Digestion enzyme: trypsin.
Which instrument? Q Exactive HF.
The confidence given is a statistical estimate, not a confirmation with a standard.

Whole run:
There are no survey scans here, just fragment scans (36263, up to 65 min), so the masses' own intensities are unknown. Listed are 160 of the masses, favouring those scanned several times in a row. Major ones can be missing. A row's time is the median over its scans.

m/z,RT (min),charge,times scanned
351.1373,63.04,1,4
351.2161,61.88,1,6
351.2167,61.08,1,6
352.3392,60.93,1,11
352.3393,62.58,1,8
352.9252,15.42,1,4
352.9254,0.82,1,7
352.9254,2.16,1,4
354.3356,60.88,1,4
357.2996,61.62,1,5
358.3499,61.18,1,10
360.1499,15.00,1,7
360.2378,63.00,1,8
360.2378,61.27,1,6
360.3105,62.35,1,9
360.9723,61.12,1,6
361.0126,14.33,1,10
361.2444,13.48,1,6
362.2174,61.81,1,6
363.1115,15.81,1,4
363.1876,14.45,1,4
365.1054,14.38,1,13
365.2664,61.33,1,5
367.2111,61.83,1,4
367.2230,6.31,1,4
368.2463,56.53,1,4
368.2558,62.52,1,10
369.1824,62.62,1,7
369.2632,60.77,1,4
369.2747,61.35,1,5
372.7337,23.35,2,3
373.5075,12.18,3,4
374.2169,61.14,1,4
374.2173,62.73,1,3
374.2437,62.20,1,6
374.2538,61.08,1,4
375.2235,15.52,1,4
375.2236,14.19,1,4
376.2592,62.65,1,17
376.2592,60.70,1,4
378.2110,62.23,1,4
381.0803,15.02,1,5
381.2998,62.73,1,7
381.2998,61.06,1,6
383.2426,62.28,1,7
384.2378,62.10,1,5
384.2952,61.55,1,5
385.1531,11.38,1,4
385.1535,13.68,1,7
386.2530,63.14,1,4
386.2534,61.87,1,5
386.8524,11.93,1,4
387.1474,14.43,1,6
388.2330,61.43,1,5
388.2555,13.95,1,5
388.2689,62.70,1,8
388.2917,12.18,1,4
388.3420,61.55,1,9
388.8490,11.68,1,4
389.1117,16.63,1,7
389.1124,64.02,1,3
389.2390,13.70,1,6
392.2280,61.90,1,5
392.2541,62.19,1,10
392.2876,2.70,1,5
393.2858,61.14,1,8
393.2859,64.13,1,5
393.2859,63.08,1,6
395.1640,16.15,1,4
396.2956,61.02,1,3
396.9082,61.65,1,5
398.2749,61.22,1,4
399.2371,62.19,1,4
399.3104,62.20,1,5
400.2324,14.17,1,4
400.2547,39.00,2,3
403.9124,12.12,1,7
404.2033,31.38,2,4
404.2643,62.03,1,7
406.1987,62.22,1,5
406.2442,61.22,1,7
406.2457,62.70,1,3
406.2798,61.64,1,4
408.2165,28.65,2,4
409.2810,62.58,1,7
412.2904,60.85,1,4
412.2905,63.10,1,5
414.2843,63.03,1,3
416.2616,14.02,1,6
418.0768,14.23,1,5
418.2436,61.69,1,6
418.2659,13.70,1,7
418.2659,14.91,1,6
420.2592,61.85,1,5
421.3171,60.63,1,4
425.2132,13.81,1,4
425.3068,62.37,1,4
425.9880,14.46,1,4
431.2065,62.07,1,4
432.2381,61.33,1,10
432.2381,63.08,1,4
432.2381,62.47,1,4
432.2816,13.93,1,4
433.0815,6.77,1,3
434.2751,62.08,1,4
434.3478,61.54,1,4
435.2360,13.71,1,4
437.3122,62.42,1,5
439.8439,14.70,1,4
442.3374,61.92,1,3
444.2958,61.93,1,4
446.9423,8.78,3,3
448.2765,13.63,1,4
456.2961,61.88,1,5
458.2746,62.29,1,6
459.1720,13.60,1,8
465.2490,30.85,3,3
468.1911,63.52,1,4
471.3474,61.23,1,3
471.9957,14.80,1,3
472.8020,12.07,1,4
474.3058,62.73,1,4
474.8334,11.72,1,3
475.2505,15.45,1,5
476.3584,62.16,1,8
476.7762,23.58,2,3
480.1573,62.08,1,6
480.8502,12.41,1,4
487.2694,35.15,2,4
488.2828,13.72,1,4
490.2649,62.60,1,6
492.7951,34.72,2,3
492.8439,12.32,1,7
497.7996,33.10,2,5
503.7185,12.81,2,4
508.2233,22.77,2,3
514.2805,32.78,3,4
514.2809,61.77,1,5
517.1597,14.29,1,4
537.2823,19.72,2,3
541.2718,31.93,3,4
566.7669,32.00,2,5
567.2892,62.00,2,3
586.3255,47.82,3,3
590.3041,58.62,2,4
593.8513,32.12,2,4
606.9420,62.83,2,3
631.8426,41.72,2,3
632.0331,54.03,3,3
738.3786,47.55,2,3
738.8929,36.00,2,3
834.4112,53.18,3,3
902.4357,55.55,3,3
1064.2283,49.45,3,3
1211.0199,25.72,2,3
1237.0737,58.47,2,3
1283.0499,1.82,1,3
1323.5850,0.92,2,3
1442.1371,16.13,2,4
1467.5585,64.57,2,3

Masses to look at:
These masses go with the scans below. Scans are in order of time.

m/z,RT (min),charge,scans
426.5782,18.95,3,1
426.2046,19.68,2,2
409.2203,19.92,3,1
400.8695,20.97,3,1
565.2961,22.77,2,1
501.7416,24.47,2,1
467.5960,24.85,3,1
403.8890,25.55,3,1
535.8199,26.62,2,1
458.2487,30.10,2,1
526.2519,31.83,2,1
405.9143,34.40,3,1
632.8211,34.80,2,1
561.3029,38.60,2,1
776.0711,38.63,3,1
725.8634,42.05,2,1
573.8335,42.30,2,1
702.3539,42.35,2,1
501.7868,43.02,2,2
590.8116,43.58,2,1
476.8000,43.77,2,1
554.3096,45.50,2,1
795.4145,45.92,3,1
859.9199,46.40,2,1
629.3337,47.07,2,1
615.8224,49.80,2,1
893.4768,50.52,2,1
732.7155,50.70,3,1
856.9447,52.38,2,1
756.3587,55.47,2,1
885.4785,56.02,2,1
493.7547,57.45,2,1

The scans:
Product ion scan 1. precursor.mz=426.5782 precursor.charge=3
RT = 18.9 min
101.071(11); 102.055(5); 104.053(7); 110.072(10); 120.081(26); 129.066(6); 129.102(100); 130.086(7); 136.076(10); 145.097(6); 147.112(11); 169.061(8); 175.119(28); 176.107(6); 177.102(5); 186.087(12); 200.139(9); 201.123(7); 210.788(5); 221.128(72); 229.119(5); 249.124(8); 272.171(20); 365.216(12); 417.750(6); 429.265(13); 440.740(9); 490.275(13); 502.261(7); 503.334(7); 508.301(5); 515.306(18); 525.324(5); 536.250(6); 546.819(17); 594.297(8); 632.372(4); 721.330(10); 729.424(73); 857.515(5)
What each peak is:
imm. E: 102.06
imm. F: 120.08
y1: 175.12
y3-NH3 2+: 200.14
a2: 221.13
b2: 249.12
y6 2+: 365.22
y7 2+: 429.27
y4: 503.33
y9 2+: 515.31
y5: 632.37
y6: 729.42
y7: 857.52
Call: TFTAKPESVK[Methyl]R
P(correct): 0.80
Other possibilities: TFTAKPE[Methyl]SVKR, 0.10

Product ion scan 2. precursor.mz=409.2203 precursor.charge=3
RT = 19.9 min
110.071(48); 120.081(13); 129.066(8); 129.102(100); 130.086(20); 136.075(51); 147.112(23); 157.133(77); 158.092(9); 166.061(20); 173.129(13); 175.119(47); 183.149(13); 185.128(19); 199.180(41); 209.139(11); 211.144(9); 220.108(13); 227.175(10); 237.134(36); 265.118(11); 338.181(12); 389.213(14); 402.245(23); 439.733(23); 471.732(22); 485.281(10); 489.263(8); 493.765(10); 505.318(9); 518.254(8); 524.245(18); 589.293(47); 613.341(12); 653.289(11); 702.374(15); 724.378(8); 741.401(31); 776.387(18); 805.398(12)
What each peak is:
imm. H: 110.07
a2: 157.13
y1-NH3: 158.09
y1: 175.12
b2: 185.13
y4: 402.25
y8-CH4SO 2+: 439.73
y8 2+: 471.73
y5-CH4SO: 485.28
y6-CH4SO: 613.34
y7-CH4SO: 741.40
y7: 805.40
Call: AIVHQQM[Oxidation]GGLR
P(correct): 0.99
Other possibilities: none found

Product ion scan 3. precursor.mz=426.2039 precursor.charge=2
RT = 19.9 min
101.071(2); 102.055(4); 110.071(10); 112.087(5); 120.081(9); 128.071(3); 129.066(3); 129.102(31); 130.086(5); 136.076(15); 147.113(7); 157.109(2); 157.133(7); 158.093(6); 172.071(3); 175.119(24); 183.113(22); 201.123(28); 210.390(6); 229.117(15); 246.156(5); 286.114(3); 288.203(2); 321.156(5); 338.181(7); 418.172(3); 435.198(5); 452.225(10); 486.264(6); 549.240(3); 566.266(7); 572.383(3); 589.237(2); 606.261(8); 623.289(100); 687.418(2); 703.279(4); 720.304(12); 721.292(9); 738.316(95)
What each peak is:
imm. R-NH3: 112.09
imm. Y: 136.08
y1-H2O: 157.11
y1-NH3: 158.09
internal-GN: 172.07
y1: 175.12
a2: 201.12
b2: 229.12
internal-GNN: 286.11
y2-NH3: 321.16
y2: 338.18
y3-NH3: 435.20
y3: 452.23
y4-NH3: 549.24
y4: 566.27
y5-NH3: 606.26
y5: 623.29
y6-H2O: 720.30
y6-NH3: 721.29
y6: 738.32
Call: LDGNNYR
P(correct): 0.99
Other possibilities: none found

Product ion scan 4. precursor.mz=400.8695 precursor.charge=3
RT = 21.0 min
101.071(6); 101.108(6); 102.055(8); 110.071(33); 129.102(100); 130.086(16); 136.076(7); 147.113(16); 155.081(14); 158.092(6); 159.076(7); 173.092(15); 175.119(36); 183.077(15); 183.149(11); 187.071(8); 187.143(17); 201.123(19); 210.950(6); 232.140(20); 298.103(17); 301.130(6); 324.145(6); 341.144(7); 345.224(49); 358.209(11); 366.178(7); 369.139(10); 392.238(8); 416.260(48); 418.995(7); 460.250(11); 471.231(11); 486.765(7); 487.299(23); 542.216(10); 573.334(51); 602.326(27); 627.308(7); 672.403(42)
What each peak is:
imm. K: 101.11
imm. E: 102.06
imm. H: 110.07
y1-H2O: 129.10
y1-NH3: 130.09
y1: 147.11
b5-NH3 2+: 301.13
b6 2+: 366.18
b4: 471.23
Call: RAENM[Oxidation]LWHK
P(correct): 0.90
Other possibilities: none found

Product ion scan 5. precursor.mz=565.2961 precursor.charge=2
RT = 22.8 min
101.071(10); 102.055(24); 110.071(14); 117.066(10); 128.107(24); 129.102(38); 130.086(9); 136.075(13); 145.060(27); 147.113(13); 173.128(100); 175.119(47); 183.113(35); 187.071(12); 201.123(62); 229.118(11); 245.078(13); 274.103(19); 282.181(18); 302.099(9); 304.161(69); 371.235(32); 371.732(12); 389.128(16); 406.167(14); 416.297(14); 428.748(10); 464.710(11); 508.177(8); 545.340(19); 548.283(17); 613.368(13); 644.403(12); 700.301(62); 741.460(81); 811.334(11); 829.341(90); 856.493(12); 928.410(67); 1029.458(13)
What each peak is:
imm. E: 102.06
a2: 117.07
y1-H2O: 129.10
y1-NH3: 130.09
b2: 145.06
y1: 147.11
b3: 274.10
internal-GED: 302.10
y6 2+: 371.24
b4: 389.13
y3: 416.30
y7 2+: 428.75
y4: 545.34
y5: 644.40
y6: 741.46
y7: 856.49
Call: SGEDPVEIRK
P(correct): 0.99
Other possibilities: none found

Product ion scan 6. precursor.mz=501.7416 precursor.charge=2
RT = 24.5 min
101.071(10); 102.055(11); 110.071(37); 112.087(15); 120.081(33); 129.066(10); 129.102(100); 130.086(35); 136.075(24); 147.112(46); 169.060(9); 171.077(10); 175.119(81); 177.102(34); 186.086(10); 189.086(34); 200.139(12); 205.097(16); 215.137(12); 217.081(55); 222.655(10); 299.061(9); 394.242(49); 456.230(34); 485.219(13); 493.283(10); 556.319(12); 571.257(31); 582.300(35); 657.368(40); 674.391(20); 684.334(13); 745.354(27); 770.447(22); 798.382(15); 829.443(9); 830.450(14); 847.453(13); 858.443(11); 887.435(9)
What each peak is:
imm. H: 110.07
imm. R-NH3: 112.09
imm. F: 120.08
y1: 175.12
a2: 177.10
b2: 205.10
y4: 456.23
y5: 571.26
y6: 684.33
y7: 798.38
Call: GFNIDHSGR
P(correct): 0.99
Other possibilities: none found

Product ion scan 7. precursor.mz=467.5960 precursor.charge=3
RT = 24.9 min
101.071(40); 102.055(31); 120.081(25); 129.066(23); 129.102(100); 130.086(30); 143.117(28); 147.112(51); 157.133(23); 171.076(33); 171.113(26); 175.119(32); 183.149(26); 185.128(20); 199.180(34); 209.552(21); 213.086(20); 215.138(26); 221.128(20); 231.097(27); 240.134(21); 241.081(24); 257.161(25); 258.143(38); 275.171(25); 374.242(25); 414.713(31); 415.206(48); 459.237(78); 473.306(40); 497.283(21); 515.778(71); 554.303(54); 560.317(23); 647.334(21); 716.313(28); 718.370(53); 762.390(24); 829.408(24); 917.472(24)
What each peak is:
imm. Q: 101.07
imm. E: 102.06
y1-H2O: 129.10
y1-NH3: 130.09
y1: 147.11
y2-H2O: 257.16
y2-NH3: 258.14
y2: 275.17
y3: 374.24
b7 2+: 415.21
y4: 473.31
b6: 716.31
b7: 829.41
Call: TDQKENIVVVQK
P(correct): 0.99
Other possibilities: none found

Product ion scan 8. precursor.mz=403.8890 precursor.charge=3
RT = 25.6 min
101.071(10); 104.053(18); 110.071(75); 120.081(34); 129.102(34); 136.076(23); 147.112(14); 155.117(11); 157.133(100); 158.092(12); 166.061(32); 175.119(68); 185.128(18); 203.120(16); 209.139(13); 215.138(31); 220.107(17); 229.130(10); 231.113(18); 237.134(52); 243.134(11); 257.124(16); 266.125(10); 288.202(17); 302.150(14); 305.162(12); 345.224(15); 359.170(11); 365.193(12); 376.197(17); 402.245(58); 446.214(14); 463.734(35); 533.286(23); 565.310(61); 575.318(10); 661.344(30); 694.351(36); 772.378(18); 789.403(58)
Against scan 2, the neutral mass is about 15.99 Da lighter. The peaks in common include that scan's b2, y1 and y4. Shifted by that mass, divided by the ion's charge: that scan's y7 to 789.40, y8 2+ to 463.73.
What each peak is:
imm. Q: 101.07
imm. M: 104.05
imm. H: 110.07
a2: 157.13
y1-NH3: 158.09
y1: 175.12
b2: 185.13
internal-VH-CO: 209.14
internal-QQ-CO: 229.13
internal-VH: 237.13
internal-QQ: 257.12
internal-HQ: 266.13
y2: 288.20
y3: 345.22
internal-VHQ: 365.19
y4: 402.25
y8 2+: 463.73
y5: 533.29
y6: 661.34
y7-NH3: 772.38
y7: 789.40
Call: AIVHQQMGGLR
P(correct): 0.99
Other possibilities: none found

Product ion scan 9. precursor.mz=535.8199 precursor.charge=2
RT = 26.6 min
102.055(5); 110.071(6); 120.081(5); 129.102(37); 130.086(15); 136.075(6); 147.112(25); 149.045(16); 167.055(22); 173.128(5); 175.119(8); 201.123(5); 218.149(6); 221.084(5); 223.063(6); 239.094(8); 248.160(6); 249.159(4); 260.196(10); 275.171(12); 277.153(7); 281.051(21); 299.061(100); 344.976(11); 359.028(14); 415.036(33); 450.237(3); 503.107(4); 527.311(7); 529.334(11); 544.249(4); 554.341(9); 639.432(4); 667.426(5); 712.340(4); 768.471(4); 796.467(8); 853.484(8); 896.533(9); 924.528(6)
What each peak is:
imm. E: 102.06
y1-H2O: 129.10
y1-NH3: 130.09
y1: 147.11
y2-NH3: 201.12
y2: 218.15
y3: 275.17
b5: 554.34
a6: 639.43
b6: 667.43
a7: 768.47
b7: 796.47
b8: 853.48
a9: 896.53
b9: 924.53
Call: RLGVQIEGAK
P(correct): 0.99
Other possibilities: none found

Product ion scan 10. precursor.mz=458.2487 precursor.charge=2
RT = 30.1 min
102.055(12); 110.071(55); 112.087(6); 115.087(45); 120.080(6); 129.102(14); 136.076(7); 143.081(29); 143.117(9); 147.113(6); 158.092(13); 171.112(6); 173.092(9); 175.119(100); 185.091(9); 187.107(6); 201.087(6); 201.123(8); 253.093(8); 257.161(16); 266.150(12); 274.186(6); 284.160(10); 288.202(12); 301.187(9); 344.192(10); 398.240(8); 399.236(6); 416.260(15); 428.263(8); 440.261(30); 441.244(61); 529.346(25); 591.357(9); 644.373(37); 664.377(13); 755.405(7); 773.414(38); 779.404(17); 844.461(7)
What each peak is:
imm. E: 102.06
imm. R-NH3: 112.09
a2: 115.09
b2: 143.08
y1-NH3: 158.09
internal-AE-CO: 173.09
y1: 175.12
internal-AE: 201.09
y2: 288.20
y3-NH3: 399.24
y3: 416.26
y4: 529.35
y5: 644.37
y6-H2O: 755.41
y6: 773.41
Call: AAEDLQLR
P(correct): 0.99
Other possibilities: none found

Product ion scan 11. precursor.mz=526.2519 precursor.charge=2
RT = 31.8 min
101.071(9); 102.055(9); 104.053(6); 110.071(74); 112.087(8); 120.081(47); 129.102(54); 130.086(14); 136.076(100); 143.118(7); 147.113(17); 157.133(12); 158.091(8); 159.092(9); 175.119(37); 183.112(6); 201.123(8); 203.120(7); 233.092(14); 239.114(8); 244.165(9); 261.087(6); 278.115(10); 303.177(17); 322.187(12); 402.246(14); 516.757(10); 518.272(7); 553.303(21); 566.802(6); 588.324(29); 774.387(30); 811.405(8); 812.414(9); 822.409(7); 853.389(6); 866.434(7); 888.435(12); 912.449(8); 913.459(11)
What each peak is:
imm. E: 102.06
imm. R-NH3: 112.09
imm. Y: 136.08
y1-NH3: 158.09
imm. W: 159.09
y1: 175.12
b2-NH3: 261.09
b2: 278.12
y3: 303.18
y4: 402.25
y5: 588.32
y7: 774.39
y8: 888.44
Call: YNGEWVGAR
P(correct): 0.99
Other possibilities: none found

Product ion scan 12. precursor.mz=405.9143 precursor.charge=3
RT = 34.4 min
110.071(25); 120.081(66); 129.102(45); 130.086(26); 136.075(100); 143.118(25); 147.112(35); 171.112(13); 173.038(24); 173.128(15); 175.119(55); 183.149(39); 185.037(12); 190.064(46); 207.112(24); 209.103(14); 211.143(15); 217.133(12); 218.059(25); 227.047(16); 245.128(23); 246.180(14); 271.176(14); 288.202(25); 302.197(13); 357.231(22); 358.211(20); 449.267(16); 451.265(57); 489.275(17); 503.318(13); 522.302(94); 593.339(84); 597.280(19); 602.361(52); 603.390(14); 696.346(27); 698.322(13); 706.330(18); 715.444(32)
What each peak is:
imm. H: 110.07
imm. F: 120.08
y1-H2O: 129.10
y1-NH3: 130.09
imm. Y: 136.08
y1: 147.11
a2: 207.11
y2: 246.18
y5 2+: 302.20
internal-IPF: 358.21
y5: 603.39
Call: YAHKIPFLVK
P(correct): 0.90
Other possibilities: none found

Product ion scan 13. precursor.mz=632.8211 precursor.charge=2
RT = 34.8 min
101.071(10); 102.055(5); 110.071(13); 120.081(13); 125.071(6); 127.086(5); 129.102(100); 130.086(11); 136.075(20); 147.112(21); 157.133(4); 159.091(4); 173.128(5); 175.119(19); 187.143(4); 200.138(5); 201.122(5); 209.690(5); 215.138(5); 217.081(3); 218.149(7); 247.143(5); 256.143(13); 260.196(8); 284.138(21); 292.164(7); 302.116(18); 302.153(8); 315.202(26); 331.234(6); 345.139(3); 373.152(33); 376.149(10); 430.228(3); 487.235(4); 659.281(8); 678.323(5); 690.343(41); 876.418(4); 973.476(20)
What each peak is:
y1-H2O: 129.10
y1-NH3: 130.09
imm. Y: 136.08
y1: 147.11
imm. W: 159.09
y2-H2O: 200.14
y2-NH3: 201.12
y2: 218.15
b2: 292.16
y3: 315.20
internal-PYD: 376.15
y4: 430.23
internal-PWPYD: 659.28
y6: 690.34
y7: 876.42
y8: 973.48
Call: YKPWPYDPAK
P(correct): 0.99
Other possibilities: none found

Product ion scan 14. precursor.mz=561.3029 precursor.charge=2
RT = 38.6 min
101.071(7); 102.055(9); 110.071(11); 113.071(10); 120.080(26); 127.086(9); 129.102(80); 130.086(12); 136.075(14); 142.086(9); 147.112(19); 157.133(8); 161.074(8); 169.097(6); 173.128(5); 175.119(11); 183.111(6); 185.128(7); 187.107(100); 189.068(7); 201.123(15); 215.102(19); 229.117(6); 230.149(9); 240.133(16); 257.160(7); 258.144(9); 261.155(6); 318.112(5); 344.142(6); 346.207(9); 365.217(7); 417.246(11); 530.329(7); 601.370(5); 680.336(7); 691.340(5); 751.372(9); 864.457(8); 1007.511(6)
What each peak is:
a1: 102.06
imm. F: 120.08
y1-H2O: 129.10
y1-NH3: 130.09
y1: 147.11
y2-NH3: 201.12
a2: 230.15
b2-H2O: 240.13
b2: 258.14
y3: 365.22
y5: 680.34
y6: 751.37
y7: 864.46
Call: EKLAWEFAK
P(correct): 0.99
Other possibilities: none found

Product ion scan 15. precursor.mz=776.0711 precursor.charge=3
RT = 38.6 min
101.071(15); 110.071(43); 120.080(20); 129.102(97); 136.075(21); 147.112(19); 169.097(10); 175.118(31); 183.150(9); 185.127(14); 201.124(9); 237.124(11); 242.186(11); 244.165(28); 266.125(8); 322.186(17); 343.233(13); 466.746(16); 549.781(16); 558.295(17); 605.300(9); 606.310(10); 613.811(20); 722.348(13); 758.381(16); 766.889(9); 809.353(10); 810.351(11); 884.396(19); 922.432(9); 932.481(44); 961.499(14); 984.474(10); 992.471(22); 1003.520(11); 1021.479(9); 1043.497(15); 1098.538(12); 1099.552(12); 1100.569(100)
What each peak is: no assignments
Call: unassigned

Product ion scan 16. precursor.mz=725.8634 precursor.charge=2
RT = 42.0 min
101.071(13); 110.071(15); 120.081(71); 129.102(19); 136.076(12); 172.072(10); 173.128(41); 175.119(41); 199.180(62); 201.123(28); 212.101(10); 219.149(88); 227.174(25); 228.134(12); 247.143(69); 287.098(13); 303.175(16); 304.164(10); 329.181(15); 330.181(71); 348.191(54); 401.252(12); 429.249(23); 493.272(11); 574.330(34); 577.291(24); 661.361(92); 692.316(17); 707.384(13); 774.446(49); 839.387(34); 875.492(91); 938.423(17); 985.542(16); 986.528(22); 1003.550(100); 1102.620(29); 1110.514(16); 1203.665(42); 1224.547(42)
What each peak is:
imm. F: 120.08
y1: 175.12
a2: 199.18
b2: 227.17
internal-NGD: 287.10
y2: 304.16
y5: 577.29
y6: 692.32
y7: 839.39
y10: 1110.51
y11: 1224.55
Call: LINGDVFDSSVER
P(correct): 0.99
Other possibilities: none found
Probably mixed in: FVTVQTISGTGALR, charge 2, m/z 725.41; its peaks: b2 247.14, b3 348.19, y6 574.33, y7 661.36, y8 774.45, y9 875.49, y10 1003.55, y11 1102.62, y12 1203.67

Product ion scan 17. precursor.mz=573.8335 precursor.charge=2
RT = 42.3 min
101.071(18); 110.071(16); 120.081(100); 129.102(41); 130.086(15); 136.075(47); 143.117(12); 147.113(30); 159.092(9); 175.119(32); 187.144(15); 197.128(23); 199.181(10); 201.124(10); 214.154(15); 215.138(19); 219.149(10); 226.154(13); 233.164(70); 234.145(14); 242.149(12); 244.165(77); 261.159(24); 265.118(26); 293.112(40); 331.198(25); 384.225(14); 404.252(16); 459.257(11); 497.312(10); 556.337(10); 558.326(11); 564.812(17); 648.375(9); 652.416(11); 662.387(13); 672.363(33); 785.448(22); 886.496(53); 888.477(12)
What each peak is:
imm. Q: 101.07
imm. F: 120.08
y1-H2O: 129.10
y1-NH3: 130.09
y1: 147.11
internal-TL-CO: 187.14
internal-TL-H2O: 197.13
internal-TL: 215.14
y2-H2O: 226.15
a2: 233.16
y2: 244.17
b2: 261.16
y3: 331.20
y7-H2O 2+: 384.23
y4: 459.26
y5: 558.33
y6: 672.36
y7: 785.45
y8: 886.50
Call: LFTLNVQSPK
P(correct): 0.90
Other possibilities: none found

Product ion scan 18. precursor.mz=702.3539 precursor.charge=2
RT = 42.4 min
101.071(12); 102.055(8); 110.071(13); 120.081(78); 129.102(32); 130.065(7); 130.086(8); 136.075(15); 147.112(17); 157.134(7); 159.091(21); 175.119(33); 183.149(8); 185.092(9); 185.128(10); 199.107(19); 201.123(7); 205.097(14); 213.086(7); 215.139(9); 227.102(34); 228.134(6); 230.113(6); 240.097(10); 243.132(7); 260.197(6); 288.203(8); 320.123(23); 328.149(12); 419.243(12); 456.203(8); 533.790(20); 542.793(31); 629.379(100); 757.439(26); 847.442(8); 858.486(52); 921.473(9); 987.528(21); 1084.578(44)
What each peak is:
imm. Q: 101.07
imm. E: 102.06
imm. F: 120.08
y1: 175.12
internal-DP-CO: 185.09
internal-PE-CO: 199.11
b2: 205.10
internal-DP: 213.09
internal-PE: 227.10
internal-TQ: 230.11
y2: 288.20
b3: 320.12
internal-PET: 328.15
y3: 419.24
y9-H2O 2+: 533.79
y9 2+: 542.79
y5: 629.38
y6: 757.44
y7: 858.49
y8: 987.53
y9: 1084.58
Call: FGDPETQPIMLR
P(correct): 0.99
Other possibilities: none found

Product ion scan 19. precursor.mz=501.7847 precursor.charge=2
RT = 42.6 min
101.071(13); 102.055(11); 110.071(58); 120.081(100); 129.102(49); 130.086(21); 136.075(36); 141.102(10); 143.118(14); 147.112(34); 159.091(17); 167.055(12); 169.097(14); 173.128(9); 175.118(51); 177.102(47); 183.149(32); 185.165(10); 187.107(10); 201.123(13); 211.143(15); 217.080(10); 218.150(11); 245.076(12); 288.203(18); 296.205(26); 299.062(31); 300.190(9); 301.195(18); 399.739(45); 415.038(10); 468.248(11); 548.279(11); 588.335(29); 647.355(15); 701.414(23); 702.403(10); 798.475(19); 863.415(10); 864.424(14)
What each peak is:
imm. Q: 101.07
imm. E: 102.06
imm. F: 120.08
y1-H2O: 129.10
y1-NH3: 130.09
y1: 147.11
a2: 177.10
y2-NH3: 201.12
y2: 218.15
y7 2+: 399.74
internal-PIEQ: 468.25
y5: 588.34
y6: 701.41
y7: 798.48
Call: GFPIEQLAK
P(correct): 0.99
Other possibilities: none found

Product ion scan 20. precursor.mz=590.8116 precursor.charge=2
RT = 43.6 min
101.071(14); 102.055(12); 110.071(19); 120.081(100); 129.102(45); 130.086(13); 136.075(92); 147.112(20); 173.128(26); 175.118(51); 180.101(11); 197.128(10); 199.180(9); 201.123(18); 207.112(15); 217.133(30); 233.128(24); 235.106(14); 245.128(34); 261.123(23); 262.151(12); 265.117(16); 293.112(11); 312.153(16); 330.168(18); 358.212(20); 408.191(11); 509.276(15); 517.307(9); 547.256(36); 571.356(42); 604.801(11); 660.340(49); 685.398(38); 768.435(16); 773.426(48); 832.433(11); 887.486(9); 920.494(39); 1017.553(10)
What each peak is:
imm. F: 120.08
imm. Y: 136.08
internal-LS-CO: 173.13
y1: 175.12
internal-LS: 201.12
internal-PF-CO: 217.13
a2: 233.13
internal-PF: 245.13
b2: 261.12
internal-PFL: 358.21
b3: 408.19
y9 2+: 509.28
y5: 547.26
y6: 660.34
y7: 773.43
y8: 920.49
y9: 1017.55
Call: YPFLLSNGNR
P(correct): 0.99
Other possibilities: none found

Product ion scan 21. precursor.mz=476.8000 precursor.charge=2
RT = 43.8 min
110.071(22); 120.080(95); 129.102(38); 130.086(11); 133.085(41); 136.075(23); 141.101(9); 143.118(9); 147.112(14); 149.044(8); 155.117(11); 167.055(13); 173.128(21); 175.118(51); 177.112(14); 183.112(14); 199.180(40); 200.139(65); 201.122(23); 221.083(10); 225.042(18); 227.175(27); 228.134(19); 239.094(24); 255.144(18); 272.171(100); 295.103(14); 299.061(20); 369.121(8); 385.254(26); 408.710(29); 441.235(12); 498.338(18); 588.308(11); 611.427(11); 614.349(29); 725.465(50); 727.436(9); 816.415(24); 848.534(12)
What each peak is:
y1: 175.12
a2: 200.14
b2: 228.13
y2-NH3: 255.14
y2: 272.17
y3: 385.25
y4: 498.34
y5: 611.43
y6: 725.47
Call: NINLIIPR
P(correct): 0.99
Other possibilities: none found

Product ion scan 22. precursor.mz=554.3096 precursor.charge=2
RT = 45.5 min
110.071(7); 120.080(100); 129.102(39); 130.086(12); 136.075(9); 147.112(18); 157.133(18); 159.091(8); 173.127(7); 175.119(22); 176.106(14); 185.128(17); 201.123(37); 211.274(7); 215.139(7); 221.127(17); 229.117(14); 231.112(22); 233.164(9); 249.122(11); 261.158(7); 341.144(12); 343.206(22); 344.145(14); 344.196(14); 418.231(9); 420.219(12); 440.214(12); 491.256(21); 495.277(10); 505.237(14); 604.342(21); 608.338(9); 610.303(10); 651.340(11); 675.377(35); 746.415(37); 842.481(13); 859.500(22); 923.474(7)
What each peak is:
imm. F: 120.08
internal-LA-CO: 157.13
y1: 175.12
internal-LA: 185.13
internal-TL: 215.14
a2: 221.13
b2-H2O: 231.11
b2: 249.12
b3-H2O: 344.20
y4: 420.22
y5: 491.26
y6: 604.34
y7: 675.38
y8: 746.42
y9: 859.50
Call: FTLAALASTGR
P(correct): 0.99
Other possibilities: none found

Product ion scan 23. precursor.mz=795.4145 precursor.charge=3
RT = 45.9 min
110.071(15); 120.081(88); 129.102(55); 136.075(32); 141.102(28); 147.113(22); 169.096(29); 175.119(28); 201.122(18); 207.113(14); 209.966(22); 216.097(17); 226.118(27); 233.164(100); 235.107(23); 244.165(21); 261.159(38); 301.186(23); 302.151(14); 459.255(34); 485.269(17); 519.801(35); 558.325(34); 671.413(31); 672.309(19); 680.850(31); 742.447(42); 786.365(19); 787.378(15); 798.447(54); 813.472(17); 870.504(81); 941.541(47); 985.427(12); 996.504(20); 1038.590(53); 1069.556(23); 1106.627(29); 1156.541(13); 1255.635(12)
What each peak is: no assignments
Call: unidentified

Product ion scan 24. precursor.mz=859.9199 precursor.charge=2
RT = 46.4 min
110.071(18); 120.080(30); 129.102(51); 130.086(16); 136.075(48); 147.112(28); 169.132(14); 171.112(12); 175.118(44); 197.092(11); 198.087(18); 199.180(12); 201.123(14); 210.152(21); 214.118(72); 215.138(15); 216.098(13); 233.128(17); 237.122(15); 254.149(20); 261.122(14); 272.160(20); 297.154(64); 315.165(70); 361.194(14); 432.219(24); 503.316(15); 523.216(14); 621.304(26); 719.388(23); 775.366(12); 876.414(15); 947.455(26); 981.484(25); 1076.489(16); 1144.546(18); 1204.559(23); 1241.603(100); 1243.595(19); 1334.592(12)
What each peak is:
imm. F: 120.08
y1-H2O: 129.10
y1-NH3: 130.09
imm. Y: 136.08
y1: 147.11
internal-LG: 171.11
b2-NH3: 197.09
internal-NT-H2O: 198.09
internal-SL: 201.12
b2: 214.12
internal-NT: 216.10
internal-YP-CO: 233.13
internal-YP: 261.12
b3-H2O: 297.15
b3: 315.17
y5: 503.32
internal-PYFD: 523.22
y11 2+: 621.30
y7: 719.39
y9: 981.48
y10: 1144.55
y11: 1241.60
Call: VNTYPYFDSESLGVK
P(correct): 0.99
Other possibilities: none found

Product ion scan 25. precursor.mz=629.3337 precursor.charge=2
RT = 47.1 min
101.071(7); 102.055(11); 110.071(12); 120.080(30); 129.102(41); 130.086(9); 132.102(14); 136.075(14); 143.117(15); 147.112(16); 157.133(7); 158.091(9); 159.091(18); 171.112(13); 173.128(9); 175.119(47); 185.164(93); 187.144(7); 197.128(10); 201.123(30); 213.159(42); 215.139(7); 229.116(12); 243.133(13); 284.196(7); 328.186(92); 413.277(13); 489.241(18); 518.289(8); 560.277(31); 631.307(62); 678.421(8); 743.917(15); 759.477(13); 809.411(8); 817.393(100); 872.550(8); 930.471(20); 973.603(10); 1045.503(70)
What each peak is:
imm. E: 102.06
y1-NH3: 158.09
imm. W: 159.09
y1: 175.12
a2: 185.16
internal-ID-CO: 201.12
b2: 213.16
internal-ID: 229.12
b3: 328.19
y4: 489.24
y5: 560.28
y7: 817.39
y8: 930.47
y9: 1045.50
Call: VIDIWAAANER
P(correct): 0.99
Other possibilities: none found

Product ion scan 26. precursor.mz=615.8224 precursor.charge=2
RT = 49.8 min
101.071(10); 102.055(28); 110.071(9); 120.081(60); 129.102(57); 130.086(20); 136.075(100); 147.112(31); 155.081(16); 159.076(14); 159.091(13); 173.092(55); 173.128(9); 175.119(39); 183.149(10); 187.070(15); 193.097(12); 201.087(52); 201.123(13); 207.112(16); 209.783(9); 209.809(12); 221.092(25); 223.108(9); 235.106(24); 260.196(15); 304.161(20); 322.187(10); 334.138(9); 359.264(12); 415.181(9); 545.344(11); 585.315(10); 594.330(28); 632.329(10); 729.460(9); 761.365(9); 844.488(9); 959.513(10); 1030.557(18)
What each peak is:
imm. E: 102.06
y1-H2O: 129.10
y1-NH3: 130.09
y1: 147.11
imm. W: 159.09
a2: 173.09
b2: 201.09
y2: 260.20
y3: 359.26
internal-ADDI: 415.18
y4: 545.34
y6: 729.46
y7: 844.49
y8: 959.51
y9: 1030.56
Call: AEADDIAWVLK
P(correct): 0.99
Other possibilities: none found

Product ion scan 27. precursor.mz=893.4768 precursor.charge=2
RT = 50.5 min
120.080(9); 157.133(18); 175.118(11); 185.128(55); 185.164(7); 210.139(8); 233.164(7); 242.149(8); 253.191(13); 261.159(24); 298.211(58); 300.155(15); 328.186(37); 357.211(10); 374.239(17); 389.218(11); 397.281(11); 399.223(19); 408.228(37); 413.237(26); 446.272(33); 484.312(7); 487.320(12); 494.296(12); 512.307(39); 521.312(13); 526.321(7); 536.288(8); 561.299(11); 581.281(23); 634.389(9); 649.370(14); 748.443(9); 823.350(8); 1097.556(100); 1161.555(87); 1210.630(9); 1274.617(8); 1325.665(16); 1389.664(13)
What each peak is: no assignments
Call: no confident match

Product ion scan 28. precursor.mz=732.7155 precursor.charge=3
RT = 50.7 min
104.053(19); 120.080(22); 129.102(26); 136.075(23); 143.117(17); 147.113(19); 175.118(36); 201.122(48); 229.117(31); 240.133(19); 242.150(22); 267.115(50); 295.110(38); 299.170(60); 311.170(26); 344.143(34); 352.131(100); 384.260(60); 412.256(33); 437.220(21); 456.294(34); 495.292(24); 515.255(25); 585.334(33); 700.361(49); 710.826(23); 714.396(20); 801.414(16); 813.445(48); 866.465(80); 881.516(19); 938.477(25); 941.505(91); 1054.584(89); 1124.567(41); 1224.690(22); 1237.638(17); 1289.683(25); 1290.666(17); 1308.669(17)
What each peak is:
imm. M: 104.05
imm. Y: 136.08
y1: 175.12
internal-PAA: 240.13
a2: 267.12
b2: 295.11
internal-PAAA: 311.17
b3: 352.13
internal-PAAAIA: 495.29
y4: 515.26
y7: 801.41
y16 2+: 866.47
y8: 938.48
y10: 1237.64
y11-H2O: 1290.67
y11: 1308.67
Call: MYGLPAAAIAIWHSAKPENR
P(correct): 0.99
Other possibilities: none found
Probably mixed in: AGIGIIQIDEPALR, charge 2, m/z 733.42; its peaks: b3 242.15, b4 299.17, b5 412.26, y4 456.29, y5 585.33, y6 700.36, y7 813.45, y8 941.51, y9 1054.58, y11 1224.69

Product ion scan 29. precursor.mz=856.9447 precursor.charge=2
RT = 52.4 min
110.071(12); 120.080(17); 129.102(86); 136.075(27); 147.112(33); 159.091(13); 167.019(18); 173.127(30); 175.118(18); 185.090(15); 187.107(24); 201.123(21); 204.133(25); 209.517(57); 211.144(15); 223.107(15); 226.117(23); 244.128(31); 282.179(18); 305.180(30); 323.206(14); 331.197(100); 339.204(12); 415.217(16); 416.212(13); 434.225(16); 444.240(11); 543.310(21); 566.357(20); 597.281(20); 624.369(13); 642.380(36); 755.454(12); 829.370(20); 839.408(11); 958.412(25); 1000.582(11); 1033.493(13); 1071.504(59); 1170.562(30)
What each peak is:
y1-H2O: 129.10
imm. Y: 136.08
y1: 147.11
internal-SL-CO: 173.13
b2: 187.11
internal-SL: 201.12
y2: 204.13
internal-DK: 244.13
b3-H2O: 282.18
y3: 305.18
b4: 415.22
y4-H2O: 416.21
y4: 434.23
internal-SLDK: 444.24
b5: 543.31
y5: 597.28
b6-H2O: 624.37
b6: 642.38
b7: 755.45
y7: 829.37
y8: 958.41
y9: 1071.50
y10: 1170.56
Call: VSLDKVIETMYETGK
P(correct): 0.99
Other possibilities: none found

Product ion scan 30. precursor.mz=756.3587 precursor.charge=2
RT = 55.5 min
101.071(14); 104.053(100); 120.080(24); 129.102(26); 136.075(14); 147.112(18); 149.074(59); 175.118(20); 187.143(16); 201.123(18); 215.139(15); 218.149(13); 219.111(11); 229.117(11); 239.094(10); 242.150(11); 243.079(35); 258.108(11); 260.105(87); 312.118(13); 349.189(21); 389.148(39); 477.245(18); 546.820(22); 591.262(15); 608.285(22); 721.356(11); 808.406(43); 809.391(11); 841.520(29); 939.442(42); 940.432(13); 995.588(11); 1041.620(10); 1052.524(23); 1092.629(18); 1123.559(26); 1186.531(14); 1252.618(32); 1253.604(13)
What each peak is:
imm. Q: 101.07
imm. M: 104.05
y1-H2O: 129.10
y1: 147.11
y2-NH3: 201.12
y2: 218.15
b2-NH3: 243.08
internal-QE: 258.11
b2: 260.11
y3: 349.19
b3: 389.15
y4: 477.25
y5-NH3: 591.26
y5: 608.29
y7: 808.41
y8: 939.44
y9: 1052.52
y10: 1123.56
y11: 1252.62
Call: MQEALMSLMQMAK
P(correct): 0.99
Other possibilities: none found

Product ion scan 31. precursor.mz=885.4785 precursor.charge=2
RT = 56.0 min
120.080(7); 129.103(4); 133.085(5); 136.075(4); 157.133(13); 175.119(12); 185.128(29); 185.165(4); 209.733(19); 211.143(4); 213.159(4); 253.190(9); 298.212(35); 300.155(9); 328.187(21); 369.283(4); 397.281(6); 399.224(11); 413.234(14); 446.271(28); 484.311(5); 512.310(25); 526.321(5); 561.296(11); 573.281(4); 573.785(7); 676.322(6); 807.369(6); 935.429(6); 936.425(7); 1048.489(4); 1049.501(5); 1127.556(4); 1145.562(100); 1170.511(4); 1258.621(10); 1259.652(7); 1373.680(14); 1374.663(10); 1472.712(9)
What each peak is: no assignments
Call: none found

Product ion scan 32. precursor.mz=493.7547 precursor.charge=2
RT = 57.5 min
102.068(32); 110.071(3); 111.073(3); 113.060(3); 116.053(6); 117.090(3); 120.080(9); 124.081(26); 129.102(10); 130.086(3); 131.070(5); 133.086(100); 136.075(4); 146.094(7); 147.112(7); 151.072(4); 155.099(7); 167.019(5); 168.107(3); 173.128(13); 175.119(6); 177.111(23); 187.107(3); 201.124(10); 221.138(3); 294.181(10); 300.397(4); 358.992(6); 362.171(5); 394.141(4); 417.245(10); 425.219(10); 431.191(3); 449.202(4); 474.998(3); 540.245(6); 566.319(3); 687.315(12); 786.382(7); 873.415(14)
What each peak is:
imm. F: 120.08
y1-H2O: 129.10
y1-NH3: 130.09
y1: 147.11
a2: 173.13
b2: 201.12
y2: 294.18
internal-VFD: 362.17
internal-FDM: 394.14
y3: 425.22
internal-SVFD: 449.20
y4: 540.25
y5: 687.32
y6: 786.38
y7: 873.42
Call: ISVFDMFK
P(correct): 0.99
Other possibilities: none found

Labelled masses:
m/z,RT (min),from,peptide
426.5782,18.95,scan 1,TFTAKPESVK[Methyl]R (site uncertain)
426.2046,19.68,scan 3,LDGNNYR
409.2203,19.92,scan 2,AIVHQQM[Oxidation]GGLR
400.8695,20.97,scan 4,RAENM[Oxidation]LWHK
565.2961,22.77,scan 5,SGEDPVEIRK
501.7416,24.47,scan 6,GFNIDHSGR
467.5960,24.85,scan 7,TDQKENIVVVQK
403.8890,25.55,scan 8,AIVHQQMGGLR
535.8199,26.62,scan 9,RLGVQIEGAK
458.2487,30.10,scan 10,AAEDLQLR
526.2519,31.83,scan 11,YNGEWVGAR
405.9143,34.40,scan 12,YAHKIPFLVK
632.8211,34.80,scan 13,YKPWPYDPAK
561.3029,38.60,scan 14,EKLAWEFAK
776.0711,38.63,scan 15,unlabelled
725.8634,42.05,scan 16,LINGDVFDSSVER
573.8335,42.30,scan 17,LFTLNVQSPK
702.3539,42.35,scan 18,FGDPETQPIMLR
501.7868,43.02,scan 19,GFPIEQLAK
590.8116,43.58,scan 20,YPFLLSNGNR
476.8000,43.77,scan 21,NINLIIPR
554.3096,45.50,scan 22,FTLAALASTGR
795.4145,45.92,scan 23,unlabelled
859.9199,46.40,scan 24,VNTYPYFDSESLGVK
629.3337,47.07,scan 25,VIDIWAAANER
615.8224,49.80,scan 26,AEADDIAWVLK
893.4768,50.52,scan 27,unlabelled
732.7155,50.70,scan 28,MYGLPAAAIAIWHSAKPENR
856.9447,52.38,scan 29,VSLDKVIETMYETGK
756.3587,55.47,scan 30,MQEALMSLMQMAK
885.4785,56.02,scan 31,unlabelled
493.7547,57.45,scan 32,ISVFDMFK